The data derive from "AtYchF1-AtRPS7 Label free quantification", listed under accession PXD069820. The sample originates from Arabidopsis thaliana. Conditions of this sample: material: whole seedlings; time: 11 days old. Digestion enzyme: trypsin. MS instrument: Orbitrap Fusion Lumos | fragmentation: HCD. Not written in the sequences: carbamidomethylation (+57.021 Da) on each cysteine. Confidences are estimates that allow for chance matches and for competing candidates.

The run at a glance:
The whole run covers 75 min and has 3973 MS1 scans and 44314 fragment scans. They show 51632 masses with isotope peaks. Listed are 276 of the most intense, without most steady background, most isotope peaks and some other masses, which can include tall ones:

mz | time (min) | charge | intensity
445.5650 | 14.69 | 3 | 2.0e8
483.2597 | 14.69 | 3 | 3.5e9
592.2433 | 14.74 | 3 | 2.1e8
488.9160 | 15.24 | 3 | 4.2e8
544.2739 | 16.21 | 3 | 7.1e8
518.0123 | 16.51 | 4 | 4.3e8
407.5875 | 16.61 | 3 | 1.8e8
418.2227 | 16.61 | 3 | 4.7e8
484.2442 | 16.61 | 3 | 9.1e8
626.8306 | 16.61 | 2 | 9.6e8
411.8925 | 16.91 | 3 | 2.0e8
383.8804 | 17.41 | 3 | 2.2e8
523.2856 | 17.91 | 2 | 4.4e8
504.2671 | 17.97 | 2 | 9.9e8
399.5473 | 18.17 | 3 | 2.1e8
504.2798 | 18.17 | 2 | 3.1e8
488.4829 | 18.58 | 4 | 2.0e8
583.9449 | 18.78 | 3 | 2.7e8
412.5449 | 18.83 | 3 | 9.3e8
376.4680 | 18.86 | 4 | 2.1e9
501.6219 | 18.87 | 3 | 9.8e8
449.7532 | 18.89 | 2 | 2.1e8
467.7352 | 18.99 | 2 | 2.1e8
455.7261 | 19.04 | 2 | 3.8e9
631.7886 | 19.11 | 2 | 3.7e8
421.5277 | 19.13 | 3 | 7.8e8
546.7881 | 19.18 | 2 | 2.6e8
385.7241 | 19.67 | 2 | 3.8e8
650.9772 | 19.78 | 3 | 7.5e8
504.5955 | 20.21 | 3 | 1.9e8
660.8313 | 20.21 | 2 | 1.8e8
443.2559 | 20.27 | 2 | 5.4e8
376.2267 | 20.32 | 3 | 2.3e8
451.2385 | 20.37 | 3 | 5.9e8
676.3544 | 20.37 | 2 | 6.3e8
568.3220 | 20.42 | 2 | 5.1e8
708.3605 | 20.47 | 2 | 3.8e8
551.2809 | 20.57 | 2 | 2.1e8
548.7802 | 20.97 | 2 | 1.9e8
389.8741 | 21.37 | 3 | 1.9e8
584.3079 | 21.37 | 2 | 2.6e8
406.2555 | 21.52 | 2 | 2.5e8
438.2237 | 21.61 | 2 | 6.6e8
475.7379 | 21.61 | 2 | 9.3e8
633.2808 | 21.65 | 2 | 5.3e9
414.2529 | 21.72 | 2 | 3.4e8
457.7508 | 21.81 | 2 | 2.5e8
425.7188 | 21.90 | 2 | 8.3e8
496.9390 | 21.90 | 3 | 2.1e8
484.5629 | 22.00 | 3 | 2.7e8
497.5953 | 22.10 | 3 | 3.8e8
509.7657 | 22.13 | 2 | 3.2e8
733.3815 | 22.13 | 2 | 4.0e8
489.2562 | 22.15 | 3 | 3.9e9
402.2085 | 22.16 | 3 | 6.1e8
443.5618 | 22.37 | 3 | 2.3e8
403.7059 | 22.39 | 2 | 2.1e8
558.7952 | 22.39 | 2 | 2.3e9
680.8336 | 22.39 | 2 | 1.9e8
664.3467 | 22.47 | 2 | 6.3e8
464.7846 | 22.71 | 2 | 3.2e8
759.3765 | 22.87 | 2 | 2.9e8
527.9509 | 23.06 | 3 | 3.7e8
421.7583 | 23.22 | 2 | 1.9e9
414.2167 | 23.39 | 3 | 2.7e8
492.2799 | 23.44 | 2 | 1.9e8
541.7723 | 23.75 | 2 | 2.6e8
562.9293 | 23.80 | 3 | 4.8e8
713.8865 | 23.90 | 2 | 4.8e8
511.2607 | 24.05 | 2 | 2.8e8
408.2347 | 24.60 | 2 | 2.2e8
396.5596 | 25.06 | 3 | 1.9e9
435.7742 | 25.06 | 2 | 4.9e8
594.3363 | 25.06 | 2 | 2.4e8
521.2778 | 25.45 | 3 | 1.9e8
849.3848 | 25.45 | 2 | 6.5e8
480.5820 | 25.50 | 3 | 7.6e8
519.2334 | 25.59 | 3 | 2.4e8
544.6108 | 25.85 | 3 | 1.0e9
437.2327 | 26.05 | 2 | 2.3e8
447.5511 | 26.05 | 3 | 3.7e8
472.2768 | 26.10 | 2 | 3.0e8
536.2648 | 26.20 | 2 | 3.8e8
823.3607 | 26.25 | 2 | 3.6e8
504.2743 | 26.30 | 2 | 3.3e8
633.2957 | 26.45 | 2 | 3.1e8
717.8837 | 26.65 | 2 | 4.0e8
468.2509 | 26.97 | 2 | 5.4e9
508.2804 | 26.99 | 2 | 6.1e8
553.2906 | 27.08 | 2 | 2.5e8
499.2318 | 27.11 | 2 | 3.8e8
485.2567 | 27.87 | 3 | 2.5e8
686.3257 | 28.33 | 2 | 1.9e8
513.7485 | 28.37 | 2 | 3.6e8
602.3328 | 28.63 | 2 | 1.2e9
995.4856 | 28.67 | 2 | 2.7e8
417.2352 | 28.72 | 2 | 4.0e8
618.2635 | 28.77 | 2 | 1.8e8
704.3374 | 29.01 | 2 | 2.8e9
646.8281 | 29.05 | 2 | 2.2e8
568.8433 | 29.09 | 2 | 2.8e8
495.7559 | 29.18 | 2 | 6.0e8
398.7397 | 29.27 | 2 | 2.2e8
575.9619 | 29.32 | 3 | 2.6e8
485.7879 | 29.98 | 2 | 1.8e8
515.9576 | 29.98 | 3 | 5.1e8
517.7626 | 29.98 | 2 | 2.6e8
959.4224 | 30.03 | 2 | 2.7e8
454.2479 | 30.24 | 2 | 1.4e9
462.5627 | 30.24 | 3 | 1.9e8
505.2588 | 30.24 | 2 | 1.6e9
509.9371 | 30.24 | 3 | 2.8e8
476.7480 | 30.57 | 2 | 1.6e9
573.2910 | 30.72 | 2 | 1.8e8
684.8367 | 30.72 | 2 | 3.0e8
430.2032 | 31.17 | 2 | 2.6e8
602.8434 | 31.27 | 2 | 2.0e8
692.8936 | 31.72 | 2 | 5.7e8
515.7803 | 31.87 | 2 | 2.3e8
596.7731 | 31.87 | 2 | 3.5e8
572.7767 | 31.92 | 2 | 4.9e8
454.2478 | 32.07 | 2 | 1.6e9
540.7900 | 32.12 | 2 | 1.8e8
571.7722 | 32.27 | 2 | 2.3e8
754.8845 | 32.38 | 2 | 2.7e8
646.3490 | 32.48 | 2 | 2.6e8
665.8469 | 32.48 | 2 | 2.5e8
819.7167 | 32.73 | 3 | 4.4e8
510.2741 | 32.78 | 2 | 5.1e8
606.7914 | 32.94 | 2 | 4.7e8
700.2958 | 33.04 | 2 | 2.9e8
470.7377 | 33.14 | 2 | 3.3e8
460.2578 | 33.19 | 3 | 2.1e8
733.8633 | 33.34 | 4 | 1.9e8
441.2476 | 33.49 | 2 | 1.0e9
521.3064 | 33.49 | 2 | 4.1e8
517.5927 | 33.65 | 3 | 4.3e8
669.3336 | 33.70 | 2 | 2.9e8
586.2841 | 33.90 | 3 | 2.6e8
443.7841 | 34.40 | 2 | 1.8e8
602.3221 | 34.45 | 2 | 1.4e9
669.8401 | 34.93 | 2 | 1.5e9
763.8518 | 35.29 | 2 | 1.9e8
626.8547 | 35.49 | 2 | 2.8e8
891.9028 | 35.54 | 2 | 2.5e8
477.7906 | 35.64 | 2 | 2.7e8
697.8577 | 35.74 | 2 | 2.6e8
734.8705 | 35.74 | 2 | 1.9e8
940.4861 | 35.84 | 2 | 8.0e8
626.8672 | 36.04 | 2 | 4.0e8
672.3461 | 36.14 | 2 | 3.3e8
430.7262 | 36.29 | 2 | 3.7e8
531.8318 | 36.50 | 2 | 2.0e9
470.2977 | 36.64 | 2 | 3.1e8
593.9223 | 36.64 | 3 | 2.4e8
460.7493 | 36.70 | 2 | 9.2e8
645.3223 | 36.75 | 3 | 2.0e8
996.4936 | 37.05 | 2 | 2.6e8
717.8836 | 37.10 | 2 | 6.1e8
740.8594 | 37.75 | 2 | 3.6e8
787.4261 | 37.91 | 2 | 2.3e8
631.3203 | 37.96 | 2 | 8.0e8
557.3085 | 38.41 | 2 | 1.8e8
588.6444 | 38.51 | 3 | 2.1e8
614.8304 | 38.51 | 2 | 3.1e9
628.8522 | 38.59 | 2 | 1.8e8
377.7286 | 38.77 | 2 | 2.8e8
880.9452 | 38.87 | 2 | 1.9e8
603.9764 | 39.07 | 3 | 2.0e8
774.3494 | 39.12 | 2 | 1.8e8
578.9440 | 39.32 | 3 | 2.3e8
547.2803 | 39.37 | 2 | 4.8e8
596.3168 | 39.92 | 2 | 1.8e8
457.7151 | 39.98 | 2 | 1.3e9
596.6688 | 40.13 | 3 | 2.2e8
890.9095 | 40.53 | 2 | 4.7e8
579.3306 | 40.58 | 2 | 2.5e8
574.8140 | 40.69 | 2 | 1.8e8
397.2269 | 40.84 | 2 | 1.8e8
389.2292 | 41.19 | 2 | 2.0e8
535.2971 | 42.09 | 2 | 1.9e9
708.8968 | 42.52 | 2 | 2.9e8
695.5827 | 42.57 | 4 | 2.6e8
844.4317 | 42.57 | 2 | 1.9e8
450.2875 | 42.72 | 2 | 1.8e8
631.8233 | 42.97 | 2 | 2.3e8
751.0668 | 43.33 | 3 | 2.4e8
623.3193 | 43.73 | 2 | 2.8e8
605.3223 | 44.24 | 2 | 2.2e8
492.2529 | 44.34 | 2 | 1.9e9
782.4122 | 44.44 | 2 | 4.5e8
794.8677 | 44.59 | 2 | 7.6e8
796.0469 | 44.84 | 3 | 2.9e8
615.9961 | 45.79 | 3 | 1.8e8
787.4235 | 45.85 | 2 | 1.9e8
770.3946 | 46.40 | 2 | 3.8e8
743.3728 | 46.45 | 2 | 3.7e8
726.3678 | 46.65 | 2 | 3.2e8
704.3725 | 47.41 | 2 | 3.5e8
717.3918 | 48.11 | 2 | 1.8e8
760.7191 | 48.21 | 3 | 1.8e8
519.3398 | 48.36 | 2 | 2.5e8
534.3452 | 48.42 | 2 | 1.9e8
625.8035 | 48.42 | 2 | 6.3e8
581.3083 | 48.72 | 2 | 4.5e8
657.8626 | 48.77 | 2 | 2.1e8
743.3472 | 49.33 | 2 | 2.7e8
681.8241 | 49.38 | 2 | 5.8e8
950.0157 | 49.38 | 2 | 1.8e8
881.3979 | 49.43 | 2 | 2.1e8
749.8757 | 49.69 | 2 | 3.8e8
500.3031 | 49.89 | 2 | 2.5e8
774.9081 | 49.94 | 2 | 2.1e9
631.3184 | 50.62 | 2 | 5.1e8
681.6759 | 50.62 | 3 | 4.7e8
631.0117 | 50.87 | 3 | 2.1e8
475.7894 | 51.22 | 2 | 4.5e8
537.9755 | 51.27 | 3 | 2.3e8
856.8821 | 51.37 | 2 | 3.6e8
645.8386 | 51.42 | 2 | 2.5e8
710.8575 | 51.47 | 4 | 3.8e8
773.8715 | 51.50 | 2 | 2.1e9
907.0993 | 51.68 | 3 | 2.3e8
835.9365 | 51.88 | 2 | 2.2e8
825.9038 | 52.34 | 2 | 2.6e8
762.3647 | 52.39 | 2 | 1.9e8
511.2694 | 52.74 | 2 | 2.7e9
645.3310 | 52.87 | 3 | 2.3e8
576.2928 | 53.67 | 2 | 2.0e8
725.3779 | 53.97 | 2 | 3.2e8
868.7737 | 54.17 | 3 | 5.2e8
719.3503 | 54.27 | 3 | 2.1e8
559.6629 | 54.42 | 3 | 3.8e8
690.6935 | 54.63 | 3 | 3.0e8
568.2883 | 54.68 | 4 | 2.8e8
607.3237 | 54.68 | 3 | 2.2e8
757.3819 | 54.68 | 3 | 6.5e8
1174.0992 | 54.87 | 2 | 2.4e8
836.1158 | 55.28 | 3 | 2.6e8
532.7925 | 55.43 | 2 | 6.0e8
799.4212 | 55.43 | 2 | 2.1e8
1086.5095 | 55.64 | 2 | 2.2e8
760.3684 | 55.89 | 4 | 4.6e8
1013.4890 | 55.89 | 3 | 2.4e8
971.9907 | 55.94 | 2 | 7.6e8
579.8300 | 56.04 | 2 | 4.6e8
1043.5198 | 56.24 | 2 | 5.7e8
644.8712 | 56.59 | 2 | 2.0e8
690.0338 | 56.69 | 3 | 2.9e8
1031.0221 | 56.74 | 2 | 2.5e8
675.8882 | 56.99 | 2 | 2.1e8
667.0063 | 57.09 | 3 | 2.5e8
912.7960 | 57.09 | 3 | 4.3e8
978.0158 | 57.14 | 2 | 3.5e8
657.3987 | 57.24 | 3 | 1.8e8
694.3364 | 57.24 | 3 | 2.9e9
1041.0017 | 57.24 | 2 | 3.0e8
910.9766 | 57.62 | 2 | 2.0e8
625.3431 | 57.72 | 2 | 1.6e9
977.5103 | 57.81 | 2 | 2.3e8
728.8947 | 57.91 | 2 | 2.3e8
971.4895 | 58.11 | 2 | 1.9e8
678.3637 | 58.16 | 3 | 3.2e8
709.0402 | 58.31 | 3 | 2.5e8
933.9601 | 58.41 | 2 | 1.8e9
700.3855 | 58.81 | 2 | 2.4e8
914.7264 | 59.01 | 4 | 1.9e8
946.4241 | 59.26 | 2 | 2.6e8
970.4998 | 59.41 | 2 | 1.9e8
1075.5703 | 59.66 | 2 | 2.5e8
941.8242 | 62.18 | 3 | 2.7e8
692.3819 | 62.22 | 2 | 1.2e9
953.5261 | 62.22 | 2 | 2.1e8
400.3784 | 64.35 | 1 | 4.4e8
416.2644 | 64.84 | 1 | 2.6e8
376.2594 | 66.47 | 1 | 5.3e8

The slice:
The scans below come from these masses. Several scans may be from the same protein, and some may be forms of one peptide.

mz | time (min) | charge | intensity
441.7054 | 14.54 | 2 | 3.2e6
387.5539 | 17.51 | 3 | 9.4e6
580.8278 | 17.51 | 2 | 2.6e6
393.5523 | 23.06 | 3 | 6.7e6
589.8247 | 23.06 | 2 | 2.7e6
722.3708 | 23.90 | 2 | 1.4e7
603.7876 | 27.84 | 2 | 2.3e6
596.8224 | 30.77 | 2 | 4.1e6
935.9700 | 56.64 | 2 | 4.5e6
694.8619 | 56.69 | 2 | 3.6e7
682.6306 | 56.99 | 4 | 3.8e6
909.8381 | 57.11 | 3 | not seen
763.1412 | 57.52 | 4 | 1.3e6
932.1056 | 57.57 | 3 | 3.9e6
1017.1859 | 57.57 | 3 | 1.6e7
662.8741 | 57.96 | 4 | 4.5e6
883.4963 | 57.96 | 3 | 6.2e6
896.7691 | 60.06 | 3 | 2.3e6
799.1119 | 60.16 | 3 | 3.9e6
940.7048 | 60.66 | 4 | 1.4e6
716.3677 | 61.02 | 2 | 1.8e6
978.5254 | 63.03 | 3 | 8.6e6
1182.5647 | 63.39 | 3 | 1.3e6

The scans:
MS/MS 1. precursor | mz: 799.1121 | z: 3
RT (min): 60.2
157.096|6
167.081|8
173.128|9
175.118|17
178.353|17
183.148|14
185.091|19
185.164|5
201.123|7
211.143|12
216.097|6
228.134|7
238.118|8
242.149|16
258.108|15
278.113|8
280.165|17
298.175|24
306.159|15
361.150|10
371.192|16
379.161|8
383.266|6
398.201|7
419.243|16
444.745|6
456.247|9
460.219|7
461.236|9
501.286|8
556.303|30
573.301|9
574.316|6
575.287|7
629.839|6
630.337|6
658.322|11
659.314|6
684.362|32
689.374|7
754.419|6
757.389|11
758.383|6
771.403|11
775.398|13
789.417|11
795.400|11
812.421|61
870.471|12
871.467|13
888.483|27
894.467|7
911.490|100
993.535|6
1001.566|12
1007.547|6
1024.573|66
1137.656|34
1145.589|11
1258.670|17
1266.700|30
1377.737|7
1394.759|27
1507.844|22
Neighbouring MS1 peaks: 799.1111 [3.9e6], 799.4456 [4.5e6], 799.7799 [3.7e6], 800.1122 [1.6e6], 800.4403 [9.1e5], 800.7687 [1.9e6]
Fragment assignments: 175.12 y1+; 306.16 y2+; 419.24 y3+; 556.30 y4+; 684.36 y5+; 812.42 y6+; 911.49 y7+; 456.25 y7++; 1024.57 y8+; 1137.66 y9+; 1266.70 y10+; 1394.76 y11+; 1507.84 y12+; 754.42 y12++; 211.14 b2+; 298.18 b3+; 789.42 b7+; 888.48 b8+; 1001.57 b9+; 1258.67 b11+; 795.40 y6-NH3+; 398.20 y6-NH3++; 894.47 y7-NH3+; 1007.55 y8-NH3+; 1377.74 y11-NH3+; 689.37 y11-NH3++; 280.17 b3-H2O+; 771.40 b7-H2O+; 870.47 b8-H2O+; 183.15 a2+; 157.10 int(PS-CO); 167.08 int(PS-H2O); 173.13 int(SI-CO); 185.09 int(PS); 201.12 int(SI); 216.10 int(NT); 228.13 int(VQ); 242.15 int(LQ); 258.11 int(QE); 278.11 int(YN); 361.15 int(YNT-H2O); 371.19 int(LQE); 379.16 int(YNT); 461.24 int(PSIY)
Possible identities:
1. IPSIYNTVLQELIVQQHLMR | high
Source protein: Protein THYLAKOID FORMATION 1, chloroplastic (THF1, Q9SKT0)

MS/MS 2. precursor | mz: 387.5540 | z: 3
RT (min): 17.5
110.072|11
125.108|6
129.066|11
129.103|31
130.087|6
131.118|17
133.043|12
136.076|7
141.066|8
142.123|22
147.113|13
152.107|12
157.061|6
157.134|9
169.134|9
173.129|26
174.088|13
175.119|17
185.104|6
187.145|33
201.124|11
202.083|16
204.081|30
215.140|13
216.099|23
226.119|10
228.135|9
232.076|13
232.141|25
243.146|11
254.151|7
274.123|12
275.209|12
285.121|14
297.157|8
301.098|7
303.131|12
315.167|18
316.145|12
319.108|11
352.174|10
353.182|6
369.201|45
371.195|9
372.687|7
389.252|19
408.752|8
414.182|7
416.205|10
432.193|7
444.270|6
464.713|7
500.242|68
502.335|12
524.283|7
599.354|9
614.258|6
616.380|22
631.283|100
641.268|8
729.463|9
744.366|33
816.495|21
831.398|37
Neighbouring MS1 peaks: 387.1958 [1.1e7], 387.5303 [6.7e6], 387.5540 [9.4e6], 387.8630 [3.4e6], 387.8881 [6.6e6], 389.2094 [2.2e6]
Fragment assignments: 147.11 y1+; 275.21 y2+; 389.25 y3+; 502.34 y4+; 616.38 y5+; 729.46 y6+; 816.50 y7+; 408.75 y7++; 444.27 y8++; 524.28 y9++; 274.12 b2+; 432.19 b4+; 129.10 y1-H2O+; 130.09 y1-NH3+; 599.35 y5-NH3+; 414.18 b4-H2O+; 133.04 immonium C(cam)
Possible identities:
1. LCASLNINKK | very high
Source protein: Protein THYLAKOID FORMATION 1, chloroplastic (THF1, Q9SKT0)
Probably mixed in: LTNSLMMHGR (3+), giving 175.12 y1+; 215.14 b2+; 232.14 y2+; 369.20 y3+; 500.24 y4+; 631.28 y5+; 744.37 y6+; 831.40 y7+

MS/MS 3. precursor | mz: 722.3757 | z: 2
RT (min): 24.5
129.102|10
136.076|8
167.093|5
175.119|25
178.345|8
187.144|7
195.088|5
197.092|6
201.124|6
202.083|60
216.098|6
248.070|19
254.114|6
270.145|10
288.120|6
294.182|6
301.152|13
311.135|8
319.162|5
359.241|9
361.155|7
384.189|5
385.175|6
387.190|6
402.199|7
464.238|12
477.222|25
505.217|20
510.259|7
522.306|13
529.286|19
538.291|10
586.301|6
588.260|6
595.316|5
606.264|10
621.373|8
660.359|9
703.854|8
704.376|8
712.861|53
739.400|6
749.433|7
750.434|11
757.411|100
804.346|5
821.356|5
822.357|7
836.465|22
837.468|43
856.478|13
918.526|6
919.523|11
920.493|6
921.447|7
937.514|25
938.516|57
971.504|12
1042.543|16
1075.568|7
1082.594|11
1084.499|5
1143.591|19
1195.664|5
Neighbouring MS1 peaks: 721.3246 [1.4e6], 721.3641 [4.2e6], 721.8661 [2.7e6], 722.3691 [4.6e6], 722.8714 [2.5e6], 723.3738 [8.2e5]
Fragment assignments: 464.24 y4+; 660.36 y6+; 757.41 y7+; 856.48 y8+; 971.50 y9+; 1042.54 y10+; 1143.59 y11+; 202.08 b2+; 301.15 b3+; 402.20 b4+; 588.26 b6+; 129.10 y1-H2O+; 739.40 y7-H2O+; 384.19 b4-H2O+; 385.18 b4-NH3+; 288.12 int(TAD); 294.18 int(VPP); 387.19 int(VTAD); 510.26 int(PPVSE)
Possible identities:
1. SNVTADVPPVSETK | high
Source protein: Protein THYLAKOID FORMATION 1, chloroplastic (THF1, Q9SKT0)

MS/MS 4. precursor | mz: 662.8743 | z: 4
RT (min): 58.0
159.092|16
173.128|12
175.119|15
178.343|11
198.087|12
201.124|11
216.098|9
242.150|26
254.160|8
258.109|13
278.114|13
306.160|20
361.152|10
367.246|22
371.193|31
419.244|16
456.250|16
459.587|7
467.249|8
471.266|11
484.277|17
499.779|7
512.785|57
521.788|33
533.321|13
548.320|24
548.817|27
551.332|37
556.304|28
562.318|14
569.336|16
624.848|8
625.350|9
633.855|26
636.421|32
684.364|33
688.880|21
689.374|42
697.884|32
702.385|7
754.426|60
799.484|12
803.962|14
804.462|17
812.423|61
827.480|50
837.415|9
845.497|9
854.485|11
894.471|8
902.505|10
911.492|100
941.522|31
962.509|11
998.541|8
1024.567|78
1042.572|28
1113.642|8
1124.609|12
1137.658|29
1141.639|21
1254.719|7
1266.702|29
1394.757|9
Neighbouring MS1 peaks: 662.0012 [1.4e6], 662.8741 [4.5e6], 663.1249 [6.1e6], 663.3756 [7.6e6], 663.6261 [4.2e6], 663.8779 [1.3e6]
Compared with scan 1, this peptide measures about 253.15 Da heavier. Shared peaks include scan 1's y6+, y7+, y7++, y8+, y9+, y10+, y11+ and y12++. Shifted by that mass: that scan's b3+ to 551.33 (b5+ here), b7+ to 1042.57 (b9+ here), b8+ to 1141.64 (b10+ here), b9+ to 1254.72 (b11+ here).
Fragment assignments: 175.12 y1+; 306.16 y2+; 419.24 y3+; 556.30 y4+; 684.36 y5+; 812.42 y6+; 911.49 y7+; 456.25 y7++; 1024.57 y8+; 512.79 y8++; 1137.66 y9+; 569.34 y9++; 1266.70 y10+; 633.86 y10++; 1394.76 y11+; 697.88 y11++; 754.43 y12++; 803.96 y13++; 854.49 y14++; 254.16 b2+; 367.25 b3+; 551.33 b5+; 827.48 b7+; 941.52 b8+; 471.27 b8++; 1042.57 b9+; 521.79 b9++; 1141.64 b10+; 1254.72 b11+; 894.47 y7-NH3+; 624.85 y10-H2O++; 688.88 y11-H2O++; 689.37 y11-NH3++; 902.51 y15-H2O++; 533.32 b5-H2O+; 1124.61 b10-NH3+; 562.32 b10-H2O++; 799.48 a7+; 1113.64 a10+; 173.13 int(SI-CO); 198.09 int(NT-H2O); 201.12 int(SI); 216.10 int(NT); 242.15 int(LQ); 258.11 int(QE); 278.11 int(YN); 371.19 int(LQE); 484.28 int(LQEL); 625.35 y10-H2O++ M+1; 804.46 y13++ M+1
Possible identities:
1. RPIPSIYNTVLQELIVQQHLMR | very high
Source protein: Protein THYLAKOID FORMATION 1, chloroplastic (THF1, Q9SKT0)

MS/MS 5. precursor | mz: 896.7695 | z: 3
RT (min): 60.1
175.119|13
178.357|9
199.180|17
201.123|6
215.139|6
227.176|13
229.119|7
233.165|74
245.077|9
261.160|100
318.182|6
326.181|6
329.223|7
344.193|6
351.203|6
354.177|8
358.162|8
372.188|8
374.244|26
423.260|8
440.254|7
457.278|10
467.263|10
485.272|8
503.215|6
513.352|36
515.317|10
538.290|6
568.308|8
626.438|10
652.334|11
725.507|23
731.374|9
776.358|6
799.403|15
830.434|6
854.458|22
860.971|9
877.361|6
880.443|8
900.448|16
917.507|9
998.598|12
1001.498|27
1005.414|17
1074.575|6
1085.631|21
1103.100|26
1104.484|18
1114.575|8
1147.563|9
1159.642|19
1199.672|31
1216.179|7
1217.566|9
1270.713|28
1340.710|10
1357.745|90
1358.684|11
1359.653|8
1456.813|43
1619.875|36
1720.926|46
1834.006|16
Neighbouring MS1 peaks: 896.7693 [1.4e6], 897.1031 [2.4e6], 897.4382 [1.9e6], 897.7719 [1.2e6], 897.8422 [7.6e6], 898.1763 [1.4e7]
Fragment assignments: 423.26 y3+; 538.29 y4+; 652.33 y5+; 799.40 y6+; 900.45 y7+; 1001.50 y8+; 1114.58 y9+; 877.36 b9+; 1005.41 b10+; 503.22 b10++; 1104.48 b11+; 1217.57 b12+
Possible identities:
1. SKDSGDGTEQVLLDELTTFNDYIK | high
Source protein: Glutathione S-transferase DHAR3, chloroplastic (DHAR3, Q8LE52)

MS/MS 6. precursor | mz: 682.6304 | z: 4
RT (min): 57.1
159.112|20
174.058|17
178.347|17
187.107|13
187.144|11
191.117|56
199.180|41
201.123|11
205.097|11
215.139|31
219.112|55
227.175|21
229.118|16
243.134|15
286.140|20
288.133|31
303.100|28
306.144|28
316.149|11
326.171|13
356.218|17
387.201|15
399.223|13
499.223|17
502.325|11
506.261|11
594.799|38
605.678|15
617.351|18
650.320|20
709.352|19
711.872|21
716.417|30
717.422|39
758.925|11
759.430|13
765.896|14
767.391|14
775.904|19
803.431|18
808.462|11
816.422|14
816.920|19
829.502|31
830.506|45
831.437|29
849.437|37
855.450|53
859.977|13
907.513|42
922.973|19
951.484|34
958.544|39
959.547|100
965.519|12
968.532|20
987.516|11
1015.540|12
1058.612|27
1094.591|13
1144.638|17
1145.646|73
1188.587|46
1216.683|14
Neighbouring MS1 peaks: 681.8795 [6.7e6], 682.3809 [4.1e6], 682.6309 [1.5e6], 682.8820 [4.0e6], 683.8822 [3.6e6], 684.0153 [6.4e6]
Fragment assignments: 502.33 y4+; 758.93 y13++; 808.46 y14++; 907.51 y16++; 1015.54 y18++; 1094.59 y20++; 227.18 b2+; 356.22 b3+; 775.90 b15-NH3++; 199.18 a2+; 759.43 y13++ M+1
Possible identities:
1. LLELASATDPTVLDKLCASLNINKK | high
Source protein: Protein THYLAKOID FORMATION 1, chloroplastic (THF1, Q9SKT0)
Probably mixed in: FASVEIVDEIIK (2+), giving 219.11 b2+; 306.14 b3+; 617.35 y5+; 716.42 y6+; 829.50 y7+; 958.54 y8+; 1144.64 y10+

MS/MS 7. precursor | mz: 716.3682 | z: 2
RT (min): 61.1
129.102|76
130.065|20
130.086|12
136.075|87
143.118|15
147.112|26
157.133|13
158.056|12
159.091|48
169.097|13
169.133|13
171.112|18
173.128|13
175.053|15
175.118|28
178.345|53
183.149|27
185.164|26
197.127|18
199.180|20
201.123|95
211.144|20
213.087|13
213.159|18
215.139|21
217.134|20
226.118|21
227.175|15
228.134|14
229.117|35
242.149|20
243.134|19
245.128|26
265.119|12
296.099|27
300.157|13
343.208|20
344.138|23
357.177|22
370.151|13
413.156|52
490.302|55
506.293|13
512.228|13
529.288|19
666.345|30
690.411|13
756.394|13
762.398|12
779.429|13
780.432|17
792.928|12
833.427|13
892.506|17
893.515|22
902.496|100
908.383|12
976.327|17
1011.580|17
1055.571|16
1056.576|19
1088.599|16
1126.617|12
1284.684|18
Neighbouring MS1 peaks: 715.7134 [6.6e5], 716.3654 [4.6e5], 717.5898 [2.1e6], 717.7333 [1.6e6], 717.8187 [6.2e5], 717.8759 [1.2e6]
Fragment assignments: 147.11 y1+; 490.30 y4+; 690.41 y6+; 902.50 y8+; 1088.60 y10+; 158.06 b1+; 344.14 b2+; 129.10 y1-H2O+; 130.09 y1-NH3+; 413.16 b3-H2O+; 512.23 b4-H2O+; 159.09 immonium W
Possible identities:
1. (carb)-NWSVPDSLPFVK | high
Source protein: Glutathione S-transferase DHAR3, chloroplastic (DHAR3, Q8LE52)

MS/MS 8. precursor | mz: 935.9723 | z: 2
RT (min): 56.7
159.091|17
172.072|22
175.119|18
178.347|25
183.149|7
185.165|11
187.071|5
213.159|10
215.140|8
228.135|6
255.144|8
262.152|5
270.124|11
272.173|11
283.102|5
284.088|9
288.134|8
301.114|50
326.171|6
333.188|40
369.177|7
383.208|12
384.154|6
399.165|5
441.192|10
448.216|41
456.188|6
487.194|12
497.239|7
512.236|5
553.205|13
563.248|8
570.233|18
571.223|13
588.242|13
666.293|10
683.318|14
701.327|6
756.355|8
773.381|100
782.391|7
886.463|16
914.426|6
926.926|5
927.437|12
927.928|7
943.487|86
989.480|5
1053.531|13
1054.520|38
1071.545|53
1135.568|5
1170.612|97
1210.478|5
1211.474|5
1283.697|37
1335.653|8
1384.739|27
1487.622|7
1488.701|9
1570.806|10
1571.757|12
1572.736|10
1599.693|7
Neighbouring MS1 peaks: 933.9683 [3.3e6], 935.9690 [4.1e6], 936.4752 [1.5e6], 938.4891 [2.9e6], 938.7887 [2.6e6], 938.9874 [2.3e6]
Fragment assignments: 175.12 y1+; 262.15 y2+; 333.19 y3+; 448.22 y4+; 563.25 y5+; 773.38 y7+; 886.46 y8+; 943.49 y9+; 1071.55 y10+; 1170.61 y11+; 1283.70 y12+; 1384.74 y13+; 172.07 b2+; 301.11 b3+; 487.19 b4+; 588.24 b5+; 701.33 b6+; 756.36 y7-NH3+; 1053.53 y10-H2O+; 1054.52 y10-NH3+; 283.10 b3-H2O+; 284.09 b3-NH3+; 570.23 b5-H2O+; 683.32 b6-H2O+; 782.39 b7-H2O+; 185.17 int(IV-CO); 187.07 int(GE); 213.16 int(IV); 215.14 int(TI); 228.14 int(VQ); 270.12 int(WT-H2O); 288.13 int(WT); 326.17 int(PID); 512.24 int(PIDDA); 159.09 immonium W
Possible identities:
1. NGEWTIVQGLPIDDASR | very high
Source protein: Malate dehydrogenase 2, cytoplasmic (MDH2, P57106)

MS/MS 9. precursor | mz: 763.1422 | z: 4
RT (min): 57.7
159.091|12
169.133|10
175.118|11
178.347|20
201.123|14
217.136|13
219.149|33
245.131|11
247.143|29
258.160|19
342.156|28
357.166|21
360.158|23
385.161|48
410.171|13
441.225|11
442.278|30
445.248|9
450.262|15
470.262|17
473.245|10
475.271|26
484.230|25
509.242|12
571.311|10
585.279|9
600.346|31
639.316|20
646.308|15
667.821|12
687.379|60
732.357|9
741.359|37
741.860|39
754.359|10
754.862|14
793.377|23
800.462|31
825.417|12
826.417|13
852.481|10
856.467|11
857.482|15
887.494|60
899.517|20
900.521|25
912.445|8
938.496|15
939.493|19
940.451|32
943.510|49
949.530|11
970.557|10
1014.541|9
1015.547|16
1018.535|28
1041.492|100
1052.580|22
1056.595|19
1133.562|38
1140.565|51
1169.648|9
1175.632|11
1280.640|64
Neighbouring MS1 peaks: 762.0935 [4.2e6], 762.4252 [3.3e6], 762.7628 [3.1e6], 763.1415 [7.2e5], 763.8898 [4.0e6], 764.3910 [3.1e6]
Fragment assignments: 470.26 y4+; 571.31 y5+; 852.48 y8+; 949.53 y9+; 475.27 y9++; 1175.63 y11+; 912.45 b8+; 258.16 a2+; 159.09 immonium W
Possible identities:
1. WVPDSDVITQALEEKYPEPPLATPPEK | low
Source protein: Glutathione S-transferase DHAR3, chloroplastic (DHAR3, Q8LE52), if the peptide is right
Probably mixed in: VFFDMSLSGTPIGR (2+), giving 175.12 y1+; 247.14 b2+; 442.28 y4+; 509.24 b4+; 600.35 y6+; 687.38 y7+; 800.46 y8+; 887.49 y9+; 1018.54 y10+; 1133.56 y11+

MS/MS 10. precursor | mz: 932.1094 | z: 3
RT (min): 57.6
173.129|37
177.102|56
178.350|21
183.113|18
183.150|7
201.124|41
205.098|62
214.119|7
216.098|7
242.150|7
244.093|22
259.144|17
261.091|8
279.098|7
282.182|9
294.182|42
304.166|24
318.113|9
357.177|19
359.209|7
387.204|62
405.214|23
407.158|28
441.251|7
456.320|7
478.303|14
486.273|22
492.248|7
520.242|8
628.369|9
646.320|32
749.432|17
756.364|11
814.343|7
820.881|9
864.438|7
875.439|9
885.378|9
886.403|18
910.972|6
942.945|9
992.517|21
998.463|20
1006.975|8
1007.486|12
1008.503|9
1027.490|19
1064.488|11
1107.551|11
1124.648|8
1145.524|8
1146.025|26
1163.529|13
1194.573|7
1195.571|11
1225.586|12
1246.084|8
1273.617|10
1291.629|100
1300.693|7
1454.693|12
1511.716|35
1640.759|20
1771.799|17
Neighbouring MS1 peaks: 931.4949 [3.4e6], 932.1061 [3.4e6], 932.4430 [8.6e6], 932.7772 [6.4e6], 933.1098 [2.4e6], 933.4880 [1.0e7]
Fragment assignments: 294.18 y2+; 478.30 y4+; 749.43 y6+; 992.52 y8+; 1107.55 y9+; 1194.57 y10+; 1291.63 y11+; 646.32 y11++; 1454.69 y12+; 1511.72 y13+; 756.36 y13++; 1640.76 y14+; 820.88 y14++; 1771.80 y15+; 886.40 y15++; 942.95 y16++; 1006.98 y17++; 1064.49 y18++; 1146.03 y19++; 1246.08 y21++; 205.10 b2+; 304.17 b3+; 405.21 b4+; 1273.62 y11-H2O+; 998.46 y17-NH3++; 387.20 b4-H2O+; 486.27 b5-H2O+; 177.10 a2+; 173.13 int(VT-CO); 183.11 int(VT-H2O); 201.12 int(VT); 216.10 int(DQ-CO); 242.15 int(QL); 244.09 int(DQ); 261.09 int(ME); 279.10 int(YD); 318.11 int(MEG); 357.18 int(DQL); 407.16 int(YDQ); 520.24 int(YDQL)
Possible identities:
1. GFVTVYDQLMEGYPSDQDRDAIFK | very high
Source protein: Protein THYLAKOID FORMATION 1, chloroplastic (THF1, Q9SKT0)

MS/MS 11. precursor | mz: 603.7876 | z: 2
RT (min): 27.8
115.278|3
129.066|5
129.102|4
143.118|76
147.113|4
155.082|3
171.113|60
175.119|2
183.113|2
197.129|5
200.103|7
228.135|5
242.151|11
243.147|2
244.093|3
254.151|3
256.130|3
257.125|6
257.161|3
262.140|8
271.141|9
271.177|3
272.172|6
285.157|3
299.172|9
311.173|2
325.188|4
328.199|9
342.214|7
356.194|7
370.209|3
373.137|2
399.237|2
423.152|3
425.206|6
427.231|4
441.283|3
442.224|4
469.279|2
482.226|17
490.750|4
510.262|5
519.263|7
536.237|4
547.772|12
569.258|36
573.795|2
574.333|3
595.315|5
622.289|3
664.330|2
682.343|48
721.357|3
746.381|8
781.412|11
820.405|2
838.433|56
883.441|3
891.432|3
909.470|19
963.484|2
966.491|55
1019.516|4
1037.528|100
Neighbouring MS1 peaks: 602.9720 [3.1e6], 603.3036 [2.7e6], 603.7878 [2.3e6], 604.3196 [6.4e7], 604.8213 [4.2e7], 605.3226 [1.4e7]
Fragment assignments: 147.11 y1+; 622.29 y5+; 721.36 y6+; 963.48 y8+; 244.09 b2+; 373.14 b3+; 129.10 y1-H2O+
Possible identities:
1. DQELVSDCLK | high
Source protein: Selenoprotein F (AXX17_At1g05200, A0A178W3Q1)
Probably mixed in: AVAGAGVLSGYDK (2+), giving 171.11 b2+; 242.15 b3+; 262.14 y2+; 299.17 b4+; 370.21 b5+; 425.21 y3+; 427.23 b6+; 482.23 y4+; 569.26 y5+; 682.34 y6+; 781.41 y7+; 838.43 y8+; 909.47 y9+; 966.49 y10+; 1037.53 y11+

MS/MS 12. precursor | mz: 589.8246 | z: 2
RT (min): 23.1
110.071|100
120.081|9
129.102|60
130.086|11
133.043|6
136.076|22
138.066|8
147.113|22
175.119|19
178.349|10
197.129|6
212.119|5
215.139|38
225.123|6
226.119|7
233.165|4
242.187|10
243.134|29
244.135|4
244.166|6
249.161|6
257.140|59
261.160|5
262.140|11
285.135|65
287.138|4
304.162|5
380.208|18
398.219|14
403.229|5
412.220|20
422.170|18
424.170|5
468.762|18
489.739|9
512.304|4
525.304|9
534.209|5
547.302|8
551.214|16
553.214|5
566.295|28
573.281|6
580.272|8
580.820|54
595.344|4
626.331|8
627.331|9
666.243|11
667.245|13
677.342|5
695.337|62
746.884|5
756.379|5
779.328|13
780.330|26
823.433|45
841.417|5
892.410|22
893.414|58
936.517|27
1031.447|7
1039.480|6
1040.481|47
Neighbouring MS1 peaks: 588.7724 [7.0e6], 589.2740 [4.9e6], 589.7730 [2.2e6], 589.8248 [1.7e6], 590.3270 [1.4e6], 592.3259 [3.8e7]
Fragment assignments: 175.12 y1+; 304.16 y2+; 403.23 y3+; 566.30 y4+; 695.34 y5+; 823.43 y6+; 412.22 y6++; 936.52 y7+; 468.76 y7++; 525.30 y8++; 243.13 b2+; 287.14 y2-NH3+; 225.12 b2-H2O+; 595.34 b5-H2O+; 215.14 a2+; 580.82 precursor-H2O++; 136.08 immonium Y
Possible identities:
1. ELLKEYVER | very high
Source protein: Protein THYLAKOID FORMATION 1, chloroplastic (THF1, Q9SKT0)
Probably mixed in: HFILDECDK (2+), giving 147.11 y1+; 262.14 y2+; 285.14 b2+; 398.22 b3+; 422.17 y3+; 551.21 y4+; 626.33 b5+; 666.24 y5+; 779.33 y6+; 892.41 y7+; 1039.48 y8+

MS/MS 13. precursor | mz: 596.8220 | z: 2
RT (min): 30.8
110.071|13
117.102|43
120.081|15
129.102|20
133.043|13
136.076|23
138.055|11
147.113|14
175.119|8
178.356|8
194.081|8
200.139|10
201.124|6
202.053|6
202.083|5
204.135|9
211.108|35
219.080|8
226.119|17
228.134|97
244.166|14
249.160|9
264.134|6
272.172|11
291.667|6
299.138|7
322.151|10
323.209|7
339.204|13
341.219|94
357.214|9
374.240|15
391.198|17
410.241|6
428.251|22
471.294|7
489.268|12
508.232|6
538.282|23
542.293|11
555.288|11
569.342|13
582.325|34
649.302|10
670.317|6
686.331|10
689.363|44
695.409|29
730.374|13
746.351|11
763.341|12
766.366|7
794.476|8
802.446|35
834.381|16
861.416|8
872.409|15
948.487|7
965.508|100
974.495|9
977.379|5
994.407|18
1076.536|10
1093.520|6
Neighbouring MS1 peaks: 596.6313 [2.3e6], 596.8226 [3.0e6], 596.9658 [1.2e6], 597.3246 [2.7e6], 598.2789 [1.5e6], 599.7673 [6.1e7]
Fragment assignments: 147.11 y1+; 244.17 y2+; 341.22 y3+; 428.25 y4+; 542.29 y5+; 689.36 y6+; 802.45 y7+; 965.51 y8+; 228.13 b2+; 391.20 b3+; 129.10 y1-H2O+; 323.21 y3-H2O+; 410.24 y4-H2O+; 948.49 y8-NH3+; 1076.54 y9-NH3+; 538.28 y9-H2O++; 211.11 b2-NH3+; 200.14 a2+; 202.08 int(NS); 120.08 immonium F; 136.08 immonium Y
Possible identities:
1. VQYIFNSPPK | very high
Source protein: Selenoprotein F (AXX17_At1g05200, A0A178W3Q1)

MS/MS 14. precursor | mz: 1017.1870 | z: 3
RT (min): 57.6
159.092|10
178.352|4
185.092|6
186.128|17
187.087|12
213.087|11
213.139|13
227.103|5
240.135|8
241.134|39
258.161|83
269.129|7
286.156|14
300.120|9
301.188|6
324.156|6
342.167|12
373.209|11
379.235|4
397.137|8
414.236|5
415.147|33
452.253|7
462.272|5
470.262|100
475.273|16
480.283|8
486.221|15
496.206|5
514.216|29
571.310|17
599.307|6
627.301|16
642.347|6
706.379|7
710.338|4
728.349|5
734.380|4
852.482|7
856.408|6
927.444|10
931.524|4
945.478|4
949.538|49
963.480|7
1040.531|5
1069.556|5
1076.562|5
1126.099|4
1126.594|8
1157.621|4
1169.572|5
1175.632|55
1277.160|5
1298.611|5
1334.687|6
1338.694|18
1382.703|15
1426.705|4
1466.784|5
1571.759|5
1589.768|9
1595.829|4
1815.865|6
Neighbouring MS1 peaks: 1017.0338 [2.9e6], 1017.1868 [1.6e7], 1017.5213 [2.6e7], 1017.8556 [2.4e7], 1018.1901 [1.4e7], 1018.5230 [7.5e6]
Fragment assignments: 373.21 y3+; 470.26 y4+; 571.31 y5+; 642.35 y6+; 852.48 y8+; 949.54 y9+; 475.27 y9++; 1175.63 y11+; 1338.69 y12+; 1466.78 y13+; 1595.83 y14+; 1069.56 y19++; 1126.10 y20++; 1382.70 y25++; 286.16 b2+; 452.25 y4-H2O+; 931.52 y9-H2O+; 1157.62 y11-H2O+; 258.16 a2+; 185.09 int(PD-CO); 213.09 int(PD); 227.10 int(PE); 300.12 int(PDS); 324.16 int(PEP); 379.24 int(PPLA); 414.24 int(ITQA); 415.15 int(PDSD); 480.28 int(PPLAT); 514.22 int(PDSDV); 627.30 int(PDSDVI); 159.09 immonium W; 1126.59 y20++ M+1
Possible identities:
1. WVPDSDVITQALEEKYPEPPLATPPEK | very high
Source protein: Glutathione S-transferase DHAR3, chloroplastic (DHAR3, Q8LE52)

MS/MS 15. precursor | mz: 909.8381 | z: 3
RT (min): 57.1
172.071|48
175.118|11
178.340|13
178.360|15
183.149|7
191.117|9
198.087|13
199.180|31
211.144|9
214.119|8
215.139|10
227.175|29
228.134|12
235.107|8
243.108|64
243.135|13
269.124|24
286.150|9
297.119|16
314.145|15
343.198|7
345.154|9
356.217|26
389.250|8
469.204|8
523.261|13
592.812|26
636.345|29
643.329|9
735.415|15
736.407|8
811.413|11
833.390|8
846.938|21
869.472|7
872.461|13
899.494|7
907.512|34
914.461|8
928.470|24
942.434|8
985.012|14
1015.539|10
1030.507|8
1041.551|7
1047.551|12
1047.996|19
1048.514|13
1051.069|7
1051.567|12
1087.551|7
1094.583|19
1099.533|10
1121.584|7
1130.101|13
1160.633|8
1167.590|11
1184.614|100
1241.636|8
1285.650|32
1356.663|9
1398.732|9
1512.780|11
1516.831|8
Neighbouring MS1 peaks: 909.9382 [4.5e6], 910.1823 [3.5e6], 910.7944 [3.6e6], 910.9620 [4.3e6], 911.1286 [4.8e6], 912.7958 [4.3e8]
Same neutral mass as scan 6, at another charge and at about the same time. Recurring here: scan 6's b2+, b3+, y16++ and y20++.
Fragment assignments: 389.25 y3+; 1047.55 y9+; 1160.63 y10+; 907.51 y16++; 1051.07 y19++; 1094.58 y20++; 1130.10 y21++; 227.18 b2+; 356.22 b3+; 1121.58 y21-NH3++; 199.18 a2+; 343.20 int(LASA); 1051.57 y19++ M+1
Possible identities:
1. LLELASATDPTVLDKLCASLNINKK | high
Source protein: Protein THYLAKOID FORMATION 1, chloroplastic (THF1, Q9SKT0)

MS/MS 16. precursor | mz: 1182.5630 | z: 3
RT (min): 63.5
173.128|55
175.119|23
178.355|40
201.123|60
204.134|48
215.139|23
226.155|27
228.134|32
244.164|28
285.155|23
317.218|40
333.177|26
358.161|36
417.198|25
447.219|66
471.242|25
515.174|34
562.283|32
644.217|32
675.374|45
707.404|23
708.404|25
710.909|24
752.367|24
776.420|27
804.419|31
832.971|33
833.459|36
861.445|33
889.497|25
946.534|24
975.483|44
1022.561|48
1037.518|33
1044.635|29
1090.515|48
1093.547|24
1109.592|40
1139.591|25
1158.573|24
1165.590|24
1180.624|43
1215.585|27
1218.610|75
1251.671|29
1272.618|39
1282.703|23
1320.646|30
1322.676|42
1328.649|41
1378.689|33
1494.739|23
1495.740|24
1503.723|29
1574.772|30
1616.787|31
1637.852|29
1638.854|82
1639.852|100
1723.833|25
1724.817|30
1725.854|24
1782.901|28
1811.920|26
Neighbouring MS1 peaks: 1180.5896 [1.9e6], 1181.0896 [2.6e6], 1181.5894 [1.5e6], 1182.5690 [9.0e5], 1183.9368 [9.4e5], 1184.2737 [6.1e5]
Fragment assignments: 333.18 y3+; 447.22 y4+; 804.42 y7+; 861.45 y8+; 975.48 y9+; 1090.52 y10+; 1218.61 y11+; 1494.74 y13+; 1723.83 y15+; 1093.55 y19++; 1215.59 y21++; 1328.65 y23++; 515.17 b6-H2O+; 644.22 b7-H2O+; 285.16 int(ING); 358.16 int(LDE); 471.24 int(LLDE); 1495.74 y13+ M+1
Possible identities:
1. DSGDGTEQVLLDELTTFNDYIKDNGPFINGEK via the M+1 peak | high
Source protein: Glutathione S-transferase DHAR3, chloroplastic (DHAR3, Q8LE52)

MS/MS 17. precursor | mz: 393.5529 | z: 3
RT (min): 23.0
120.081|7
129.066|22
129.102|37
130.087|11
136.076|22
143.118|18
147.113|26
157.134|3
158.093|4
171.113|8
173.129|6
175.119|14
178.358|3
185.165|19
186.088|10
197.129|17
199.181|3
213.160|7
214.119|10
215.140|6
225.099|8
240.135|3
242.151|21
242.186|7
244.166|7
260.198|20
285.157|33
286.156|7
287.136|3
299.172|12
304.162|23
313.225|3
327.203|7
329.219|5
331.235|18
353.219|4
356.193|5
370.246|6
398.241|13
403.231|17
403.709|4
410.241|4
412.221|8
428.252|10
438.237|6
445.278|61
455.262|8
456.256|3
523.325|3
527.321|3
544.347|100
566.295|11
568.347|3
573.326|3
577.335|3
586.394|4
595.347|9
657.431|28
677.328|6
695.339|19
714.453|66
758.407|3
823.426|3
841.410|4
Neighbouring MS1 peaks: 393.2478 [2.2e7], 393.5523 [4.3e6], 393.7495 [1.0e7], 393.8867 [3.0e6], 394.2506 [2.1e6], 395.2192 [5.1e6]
The same neutral mass as scan 12, in a different charge state and at about the same time. The peaks in common include that scan's y1+, y2+, y3+, y4+, y5+, y6+ and y6++.
Fragment assignments: 175.12 y1+; 304.16 y2+; 403.23 y3+; 566.30 y4+; 695.34 y5+; 823.43 y6+; 412.22 y6++; 158.09 y1-NH3+; 287.14 y2-NH3+; 677.33 y5-H2O+; 403.71 y6-NH3++; 595.35 b5-H2O+; 758.41 b6-H2O+; 215.14 a2+; 136.08 immonium Y
Possible identities:
1. ELLKEYVER | very high
Source protein: Protein THYLAKOID FORMATION 1, chloroplastic (THF1, Q9SKT0)
Probably mixed in: AGLVNALK (2+), giving 129.07 b2+; 147.11 y1+; 242.15 b3+; 260.20 y2+; 331.24 y3+; 445.28 y4+; 455.26 b5+; 544.35 y5+; 657.43 y6+; 714.45 y7+

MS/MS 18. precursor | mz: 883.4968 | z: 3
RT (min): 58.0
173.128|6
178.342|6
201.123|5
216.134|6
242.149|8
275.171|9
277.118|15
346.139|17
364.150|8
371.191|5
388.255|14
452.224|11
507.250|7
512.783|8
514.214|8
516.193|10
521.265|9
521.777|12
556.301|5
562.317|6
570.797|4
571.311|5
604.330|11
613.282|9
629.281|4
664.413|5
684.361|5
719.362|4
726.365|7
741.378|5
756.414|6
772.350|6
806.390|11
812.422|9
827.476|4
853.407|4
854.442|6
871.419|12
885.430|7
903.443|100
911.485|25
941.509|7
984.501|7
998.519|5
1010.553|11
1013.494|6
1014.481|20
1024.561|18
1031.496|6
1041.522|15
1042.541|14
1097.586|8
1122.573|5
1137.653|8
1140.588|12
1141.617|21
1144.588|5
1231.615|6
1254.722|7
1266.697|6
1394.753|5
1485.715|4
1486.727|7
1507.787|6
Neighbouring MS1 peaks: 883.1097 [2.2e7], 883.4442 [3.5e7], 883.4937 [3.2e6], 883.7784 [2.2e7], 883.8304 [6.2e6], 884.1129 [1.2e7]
Same neutral mass as scan 4, at another charge and at about the same time. Recurring here: scan 4's y5+, y6+, y7+, y8+, y8++, y9+, y10+ and y11+.
Fragment assignments: 556.30 y4+; 684.36 y5+; 812.42 y6+; 911.49 y7+; 1024.56 y8+; 512.78 y8++; 1137.65 y9+; 1266.70 y10+; 1394.75 y11+; 664.41 b6+; 827.48 b7+; 941.51 b8+; 1141.62 b10+; 571.31 b10++; 1254.72 b11+; 756.41 b13++; 562.32 b10-H2O++; 371.19 int(LQE)
Possible identities:
1. RPIPSIYNTVLQELIVQQHLMR | very high
Source protein: Protein THYLAKOID FORMATION 1, chloroplastic (THF1, Q9SKT0)

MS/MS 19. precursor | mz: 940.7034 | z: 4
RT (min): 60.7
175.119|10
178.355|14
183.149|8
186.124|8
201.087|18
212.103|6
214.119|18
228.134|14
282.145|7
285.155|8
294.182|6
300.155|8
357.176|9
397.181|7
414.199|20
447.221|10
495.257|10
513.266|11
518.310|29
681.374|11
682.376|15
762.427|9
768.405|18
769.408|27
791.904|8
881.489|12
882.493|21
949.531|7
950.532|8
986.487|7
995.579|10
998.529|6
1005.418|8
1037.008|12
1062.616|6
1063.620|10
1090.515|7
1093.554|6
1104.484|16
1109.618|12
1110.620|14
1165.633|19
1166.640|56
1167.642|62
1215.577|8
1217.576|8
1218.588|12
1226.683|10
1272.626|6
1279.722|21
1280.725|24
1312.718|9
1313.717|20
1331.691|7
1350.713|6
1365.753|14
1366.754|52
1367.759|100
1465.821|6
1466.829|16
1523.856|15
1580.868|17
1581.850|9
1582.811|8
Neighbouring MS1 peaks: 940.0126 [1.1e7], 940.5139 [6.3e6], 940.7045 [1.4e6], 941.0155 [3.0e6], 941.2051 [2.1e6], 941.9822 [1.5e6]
Relative to scan 5, the neutral mass is about 1071.50 Da heavier. The peaks in common include scan 5's b10+, b11+ and b12+.
Fragment assignments: 447.22 y4+; 1090.52 y10+; 1218.59 y11+; 1331.69 y12+; 986.49 y17++; 1037.01 y18++; 1093.55 y19++; 1215.58 y21++; 1005.42 b10+; 1104.48 b11+; 1217.58 b12+; 201.09 b4-NH3++
Possible identities:
1. SKDSGDGTEQVLLDELTTFNDYIKDNGPFINGEK | high
Source protein: Glutathione S-transferase DHAR3, chloroplastic (DHAR3, Q8LE52)
Probably mixed in: EAVNVSLGNLLSYPFVR (2+), giving 175.12 y1+; 300.16 b3+; 414.20 b4+; 513.27 b5+; 518.31 y4+; 681.37 y5+; 768.41 y6+; 881.49 y7+; 1110.62 b11+; 1165.63 y10+; 1365.75 y12+

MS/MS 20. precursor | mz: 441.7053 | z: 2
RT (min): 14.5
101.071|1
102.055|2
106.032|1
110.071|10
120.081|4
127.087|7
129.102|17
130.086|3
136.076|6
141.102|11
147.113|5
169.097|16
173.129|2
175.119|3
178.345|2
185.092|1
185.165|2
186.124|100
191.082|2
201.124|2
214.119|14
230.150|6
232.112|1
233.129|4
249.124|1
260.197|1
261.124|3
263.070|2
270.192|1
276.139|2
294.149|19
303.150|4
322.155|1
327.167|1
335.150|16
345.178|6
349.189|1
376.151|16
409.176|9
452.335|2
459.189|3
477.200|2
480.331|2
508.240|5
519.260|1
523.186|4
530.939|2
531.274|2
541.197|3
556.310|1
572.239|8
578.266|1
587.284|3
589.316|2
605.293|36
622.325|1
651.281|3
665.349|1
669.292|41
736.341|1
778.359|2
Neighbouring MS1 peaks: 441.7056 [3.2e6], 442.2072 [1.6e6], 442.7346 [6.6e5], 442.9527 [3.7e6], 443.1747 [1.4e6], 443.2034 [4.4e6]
Fragment assignments: 147.11 y1+; 294.15 y2+; 409.18 y3+; 572.24 y4+; 669.29 y5+; 335.15 y5++; 214.12 b2+; 129.10 y1-H2O+; 130.09 y1-NH3+; 230.15 y2-CH4SO+; 276.14 y2-H2O+; 345.18 y3-CH4SO+; 508.24 y4-CH4SO+; 605.29 y5-CH4SO+; 651.28 y5-H2O+; 303.15 y5-CH4SO++; 186.12 a2+; 233.13 int(PY-CO); 261.12 int(PY); 263.07 int(DM(ox)); 376.15 int(PYD); 523.19 int(PYDM(ox)); 136.08 immonium Y
Possible identities:
1. NVPYDM(ox)K | very high
Source protein: Glutathione S-transferase DHAR3, chloroplastic (DHAR3, Q8LE52)

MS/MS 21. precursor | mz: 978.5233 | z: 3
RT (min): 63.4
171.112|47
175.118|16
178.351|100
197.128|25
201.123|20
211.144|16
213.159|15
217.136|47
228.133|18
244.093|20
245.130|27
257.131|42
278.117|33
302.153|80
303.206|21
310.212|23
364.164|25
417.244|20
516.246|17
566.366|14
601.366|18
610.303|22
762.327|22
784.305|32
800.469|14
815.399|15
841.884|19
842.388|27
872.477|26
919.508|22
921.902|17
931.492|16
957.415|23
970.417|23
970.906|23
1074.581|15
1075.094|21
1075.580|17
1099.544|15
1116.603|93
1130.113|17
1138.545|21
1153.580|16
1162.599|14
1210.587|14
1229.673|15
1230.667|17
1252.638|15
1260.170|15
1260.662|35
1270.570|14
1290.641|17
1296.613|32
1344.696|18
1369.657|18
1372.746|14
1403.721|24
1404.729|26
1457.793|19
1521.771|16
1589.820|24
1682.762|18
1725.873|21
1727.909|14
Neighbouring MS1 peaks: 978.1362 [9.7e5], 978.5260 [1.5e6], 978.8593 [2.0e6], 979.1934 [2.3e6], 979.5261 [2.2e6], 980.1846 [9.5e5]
Fragment assignments: 303.21 y3+; 417.24 y4+; 601.37 y6+; 872.48 y9+; 1116.60 y11+; 1229.67 y12+; 1344.70 y13+; 1457.79 y14+; 1725.87 y16+; 1074.58 y20++; 1260.17 y24++; 171.11 b2+; 302.15 b3+; 1130.11 y21-NH3++; 244.09 int(GAD); 310.21 int(PVI); 516.25 int(PFAAE); 1230.67 y12+ M+1; 1260.66 y24++ M+1
Possible identities:
1. GIMLGADQPVILHMLDIPFAAEALNGVK | high
Source protein: Malate dehydrogenase 2, cytoplasmic (MDH2, P57106)

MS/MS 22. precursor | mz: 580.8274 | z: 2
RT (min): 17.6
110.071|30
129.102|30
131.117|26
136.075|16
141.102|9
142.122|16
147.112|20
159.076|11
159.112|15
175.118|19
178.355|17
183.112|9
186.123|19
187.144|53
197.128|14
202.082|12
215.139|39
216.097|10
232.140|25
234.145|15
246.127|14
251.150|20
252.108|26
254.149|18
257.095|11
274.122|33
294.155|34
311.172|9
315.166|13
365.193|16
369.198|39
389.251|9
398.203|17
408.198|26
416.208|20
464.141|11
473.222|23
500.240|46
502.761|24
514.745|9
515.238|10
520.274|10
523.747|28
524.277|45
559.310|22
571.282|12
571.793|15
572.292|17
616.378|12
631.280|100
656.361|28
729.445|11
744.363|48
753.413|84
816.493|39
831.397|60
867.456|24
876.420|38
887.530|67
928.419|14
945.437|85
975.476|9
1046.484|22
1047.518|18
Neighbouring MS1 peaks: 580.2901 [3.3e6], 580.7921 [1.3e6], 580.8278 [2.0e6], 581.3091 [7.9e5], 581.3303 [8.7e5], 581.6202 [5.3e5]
The same neutral mass as scan 2, in a different charge state and at about the same time. Shared peaks include that scan's b2+, y1+, y3+, y5+ and y7+.
Fragment assignments: 147.11 y1+; 389.25 y3+; 616.38 y5+; 816.49 y7+; 887.53 y8+; 274.12 b2+; 129.10 y1-H2O+; 246.13 a2+
Possible identities:
1. LCASLNINKK | high
Source protein: Protein THYLAKOID FORMATION 1, chloroplastic (THF1, Q9SKT0)
Probably mixed in: LTNSLMMHGR (2+), giving 175.12 y1+; 215.14 b2+; 232.14 y2+; 369.20 y3+; 500.24 y4+; 631.28 y5+; 744.36 y6+; 831.40 y7+; 945.44 y8+; 1046.48 y9+

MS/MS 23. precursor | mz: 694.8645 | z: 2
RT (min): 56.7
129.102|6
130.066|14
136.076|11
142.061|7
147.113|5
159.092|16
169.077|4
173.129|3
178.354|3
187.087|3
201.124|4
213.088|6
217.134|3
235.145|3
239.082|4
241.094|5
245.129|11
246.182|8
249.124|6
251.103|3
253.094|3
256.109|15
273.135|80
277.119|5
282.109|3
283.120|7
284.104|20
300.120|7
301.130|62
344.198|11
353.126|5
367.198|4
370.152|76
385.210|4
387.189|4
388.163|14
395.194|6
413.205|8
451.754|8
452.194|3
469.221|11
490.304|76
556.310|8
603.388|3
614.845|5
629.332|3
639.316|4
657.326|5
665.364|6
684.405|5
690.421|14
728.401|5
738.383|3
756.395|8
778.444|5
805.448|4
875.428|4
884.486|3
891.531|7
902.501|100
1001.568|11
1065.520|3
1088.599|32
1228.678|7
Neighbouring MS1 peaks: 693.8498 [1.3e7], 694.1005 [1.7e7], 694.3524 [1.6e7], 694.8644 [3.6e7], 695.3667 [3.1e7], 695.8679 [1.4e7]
Compared with scan 7, the neutral mass is about 43.01 Da lighter. Shared peaks include scan 7's y1+, y4+, y6+, y8+ and y10+. Shifted by that mass: scan 7's b2+ to 301.13.
Fragment assignments: 147.11 y1+; 246.18 y2+; 490.30 y4+; 603.39 y5+; 690.42 y6+; 805.45 y7+; 902.50 y8+; 451.75 y8++; 1001.57 y9+; 1088.60 y10+; 301.13 b2+; 388.16 b3+; 129.10 y1-H2O+; 884.49 y8-H2O+; 629.33 y11-NH3++; 283.12 b2-H2O+; 284.10 b2-NH3+; 370.15 b3-H2O+; 469.22 b4-H2O+; 273.14 a2+; 173.13 int(SL-CO); 201.12 int(SL); 213.09 int(PD); 217.13 int(PF-CO); 245.13 int(PF); 282.11 int(PDS-H2O); 300.12 int(PDS); 344.20 int(PFV); 413.21 int(PDSL); 657.33 int(PDSLPF); 159.09 immonium W
Possible identities:
1. NWSVPDSLPFVK | very high
Source protein: Glutathione S-transferase DHAR3, chloroplastic (DHAR3, Q8LE52)

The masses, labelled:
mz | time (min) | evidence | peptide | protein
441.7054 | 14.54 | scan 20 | NVPYDM(ox)K | DHAR3
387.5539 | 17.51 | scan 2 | LCASLNINKK | THF1
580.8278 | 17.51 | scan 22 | LCASLNINKK | THF1
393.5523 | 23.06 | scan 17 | ELLKEYVER | THF1
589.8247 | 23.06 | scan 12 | ELLKEYVER | THF1
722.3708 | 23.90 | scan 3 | SNVTADVPPVSETK | THF1
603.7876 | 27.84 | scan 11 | DQELVSDCLK | Selenoprotein F (A0A178W3Q1)
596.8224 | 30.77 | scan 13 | VQYIFNSPPK | Selenoprotein F (A0A178W3Q1)
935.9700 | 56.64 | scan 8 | NGEWTIVQGLPIDDASR | MDH2
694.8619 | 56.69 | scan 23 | NWSVPDSLPFVK | DHAR3
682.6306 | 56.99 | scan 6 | LLELASATDPTVLDKLCASLNINKK | THF1
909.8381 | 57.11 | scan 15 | LLELASATDPTVLDKLCASLNINKK | THF1
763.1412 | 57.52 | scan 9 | WVPDSDVITQALEEKYPEPPLATPPEK (uncertain) | DHAR3, if the peptide is right
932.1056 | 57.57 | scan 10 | GFVTVYDQLMEGYPSDQDRDAIFK | THF1
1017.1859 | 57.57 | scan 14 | WVPDSDVITQALEEKYPEPPLATPPEK | DHAR3
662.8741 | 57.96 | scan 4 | RPIPSIYNTVLQELIVQQHLMR | THF1
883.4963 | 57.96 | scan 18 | RPIPSIYNTVLQELIVQQHLMR | THF1
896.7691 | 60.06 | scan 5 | SKDSGDGTEQVLLDELTTFNDYIK | DHAR3
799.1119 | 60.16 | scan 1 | IPSIYNTVLQELIVQQHLMR | THF1
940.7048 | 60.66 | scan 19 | SKDSGDGTEQVLLDELTTFNDYIKDNGPFINGEK | DHAR3
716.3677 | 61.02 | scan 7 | (carb)-NWSVPDSLPFVK | DHAR3
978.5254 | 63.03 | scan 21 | GIMLGADQPVILHMLDIPFAAEALNGVK | MDH2
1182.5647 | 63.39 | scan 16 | DSGDGTEQVLLDELTTFNDYIKDNGPFINGEK via the M+1 peak | DHAR3

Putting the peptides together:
- Scans 1, 2, 3, 4, 6, 10, 12, 15, 17, 18 and 22: 7 peptides of Protein THYLAKOID FORMATION 1, chloroplastic (THF1, Q9SKT0). These scans cover residues 58-71, 80-101, 115-138, 210-234 and 255-263 of its 300 residues.
- Scans 5, 7, 14, 16, 19, 20 and 23: 6 peptides of Glutathione S-transferase DHAR3, chloroplastic (DHAR3, Q8LE52). These scans cover residues 80-86, 115-141, 158-191 and 215-226 of its 258 residues. Scan 9 may belong here too.
- Scans 8 and 21: 2 peptides of Malate dehydrogenase 2, cytoplasmic (MDH2, P57106). These scans cover residues 28-55 and 294-310 of its 332 residues.
- Scans 11 and 13: 2 peptides of Selenoprotein F (AXX17_At1g05200, A0A178W3Q1). These scans cover residues 58-67 and 116-125 of its 163 residues.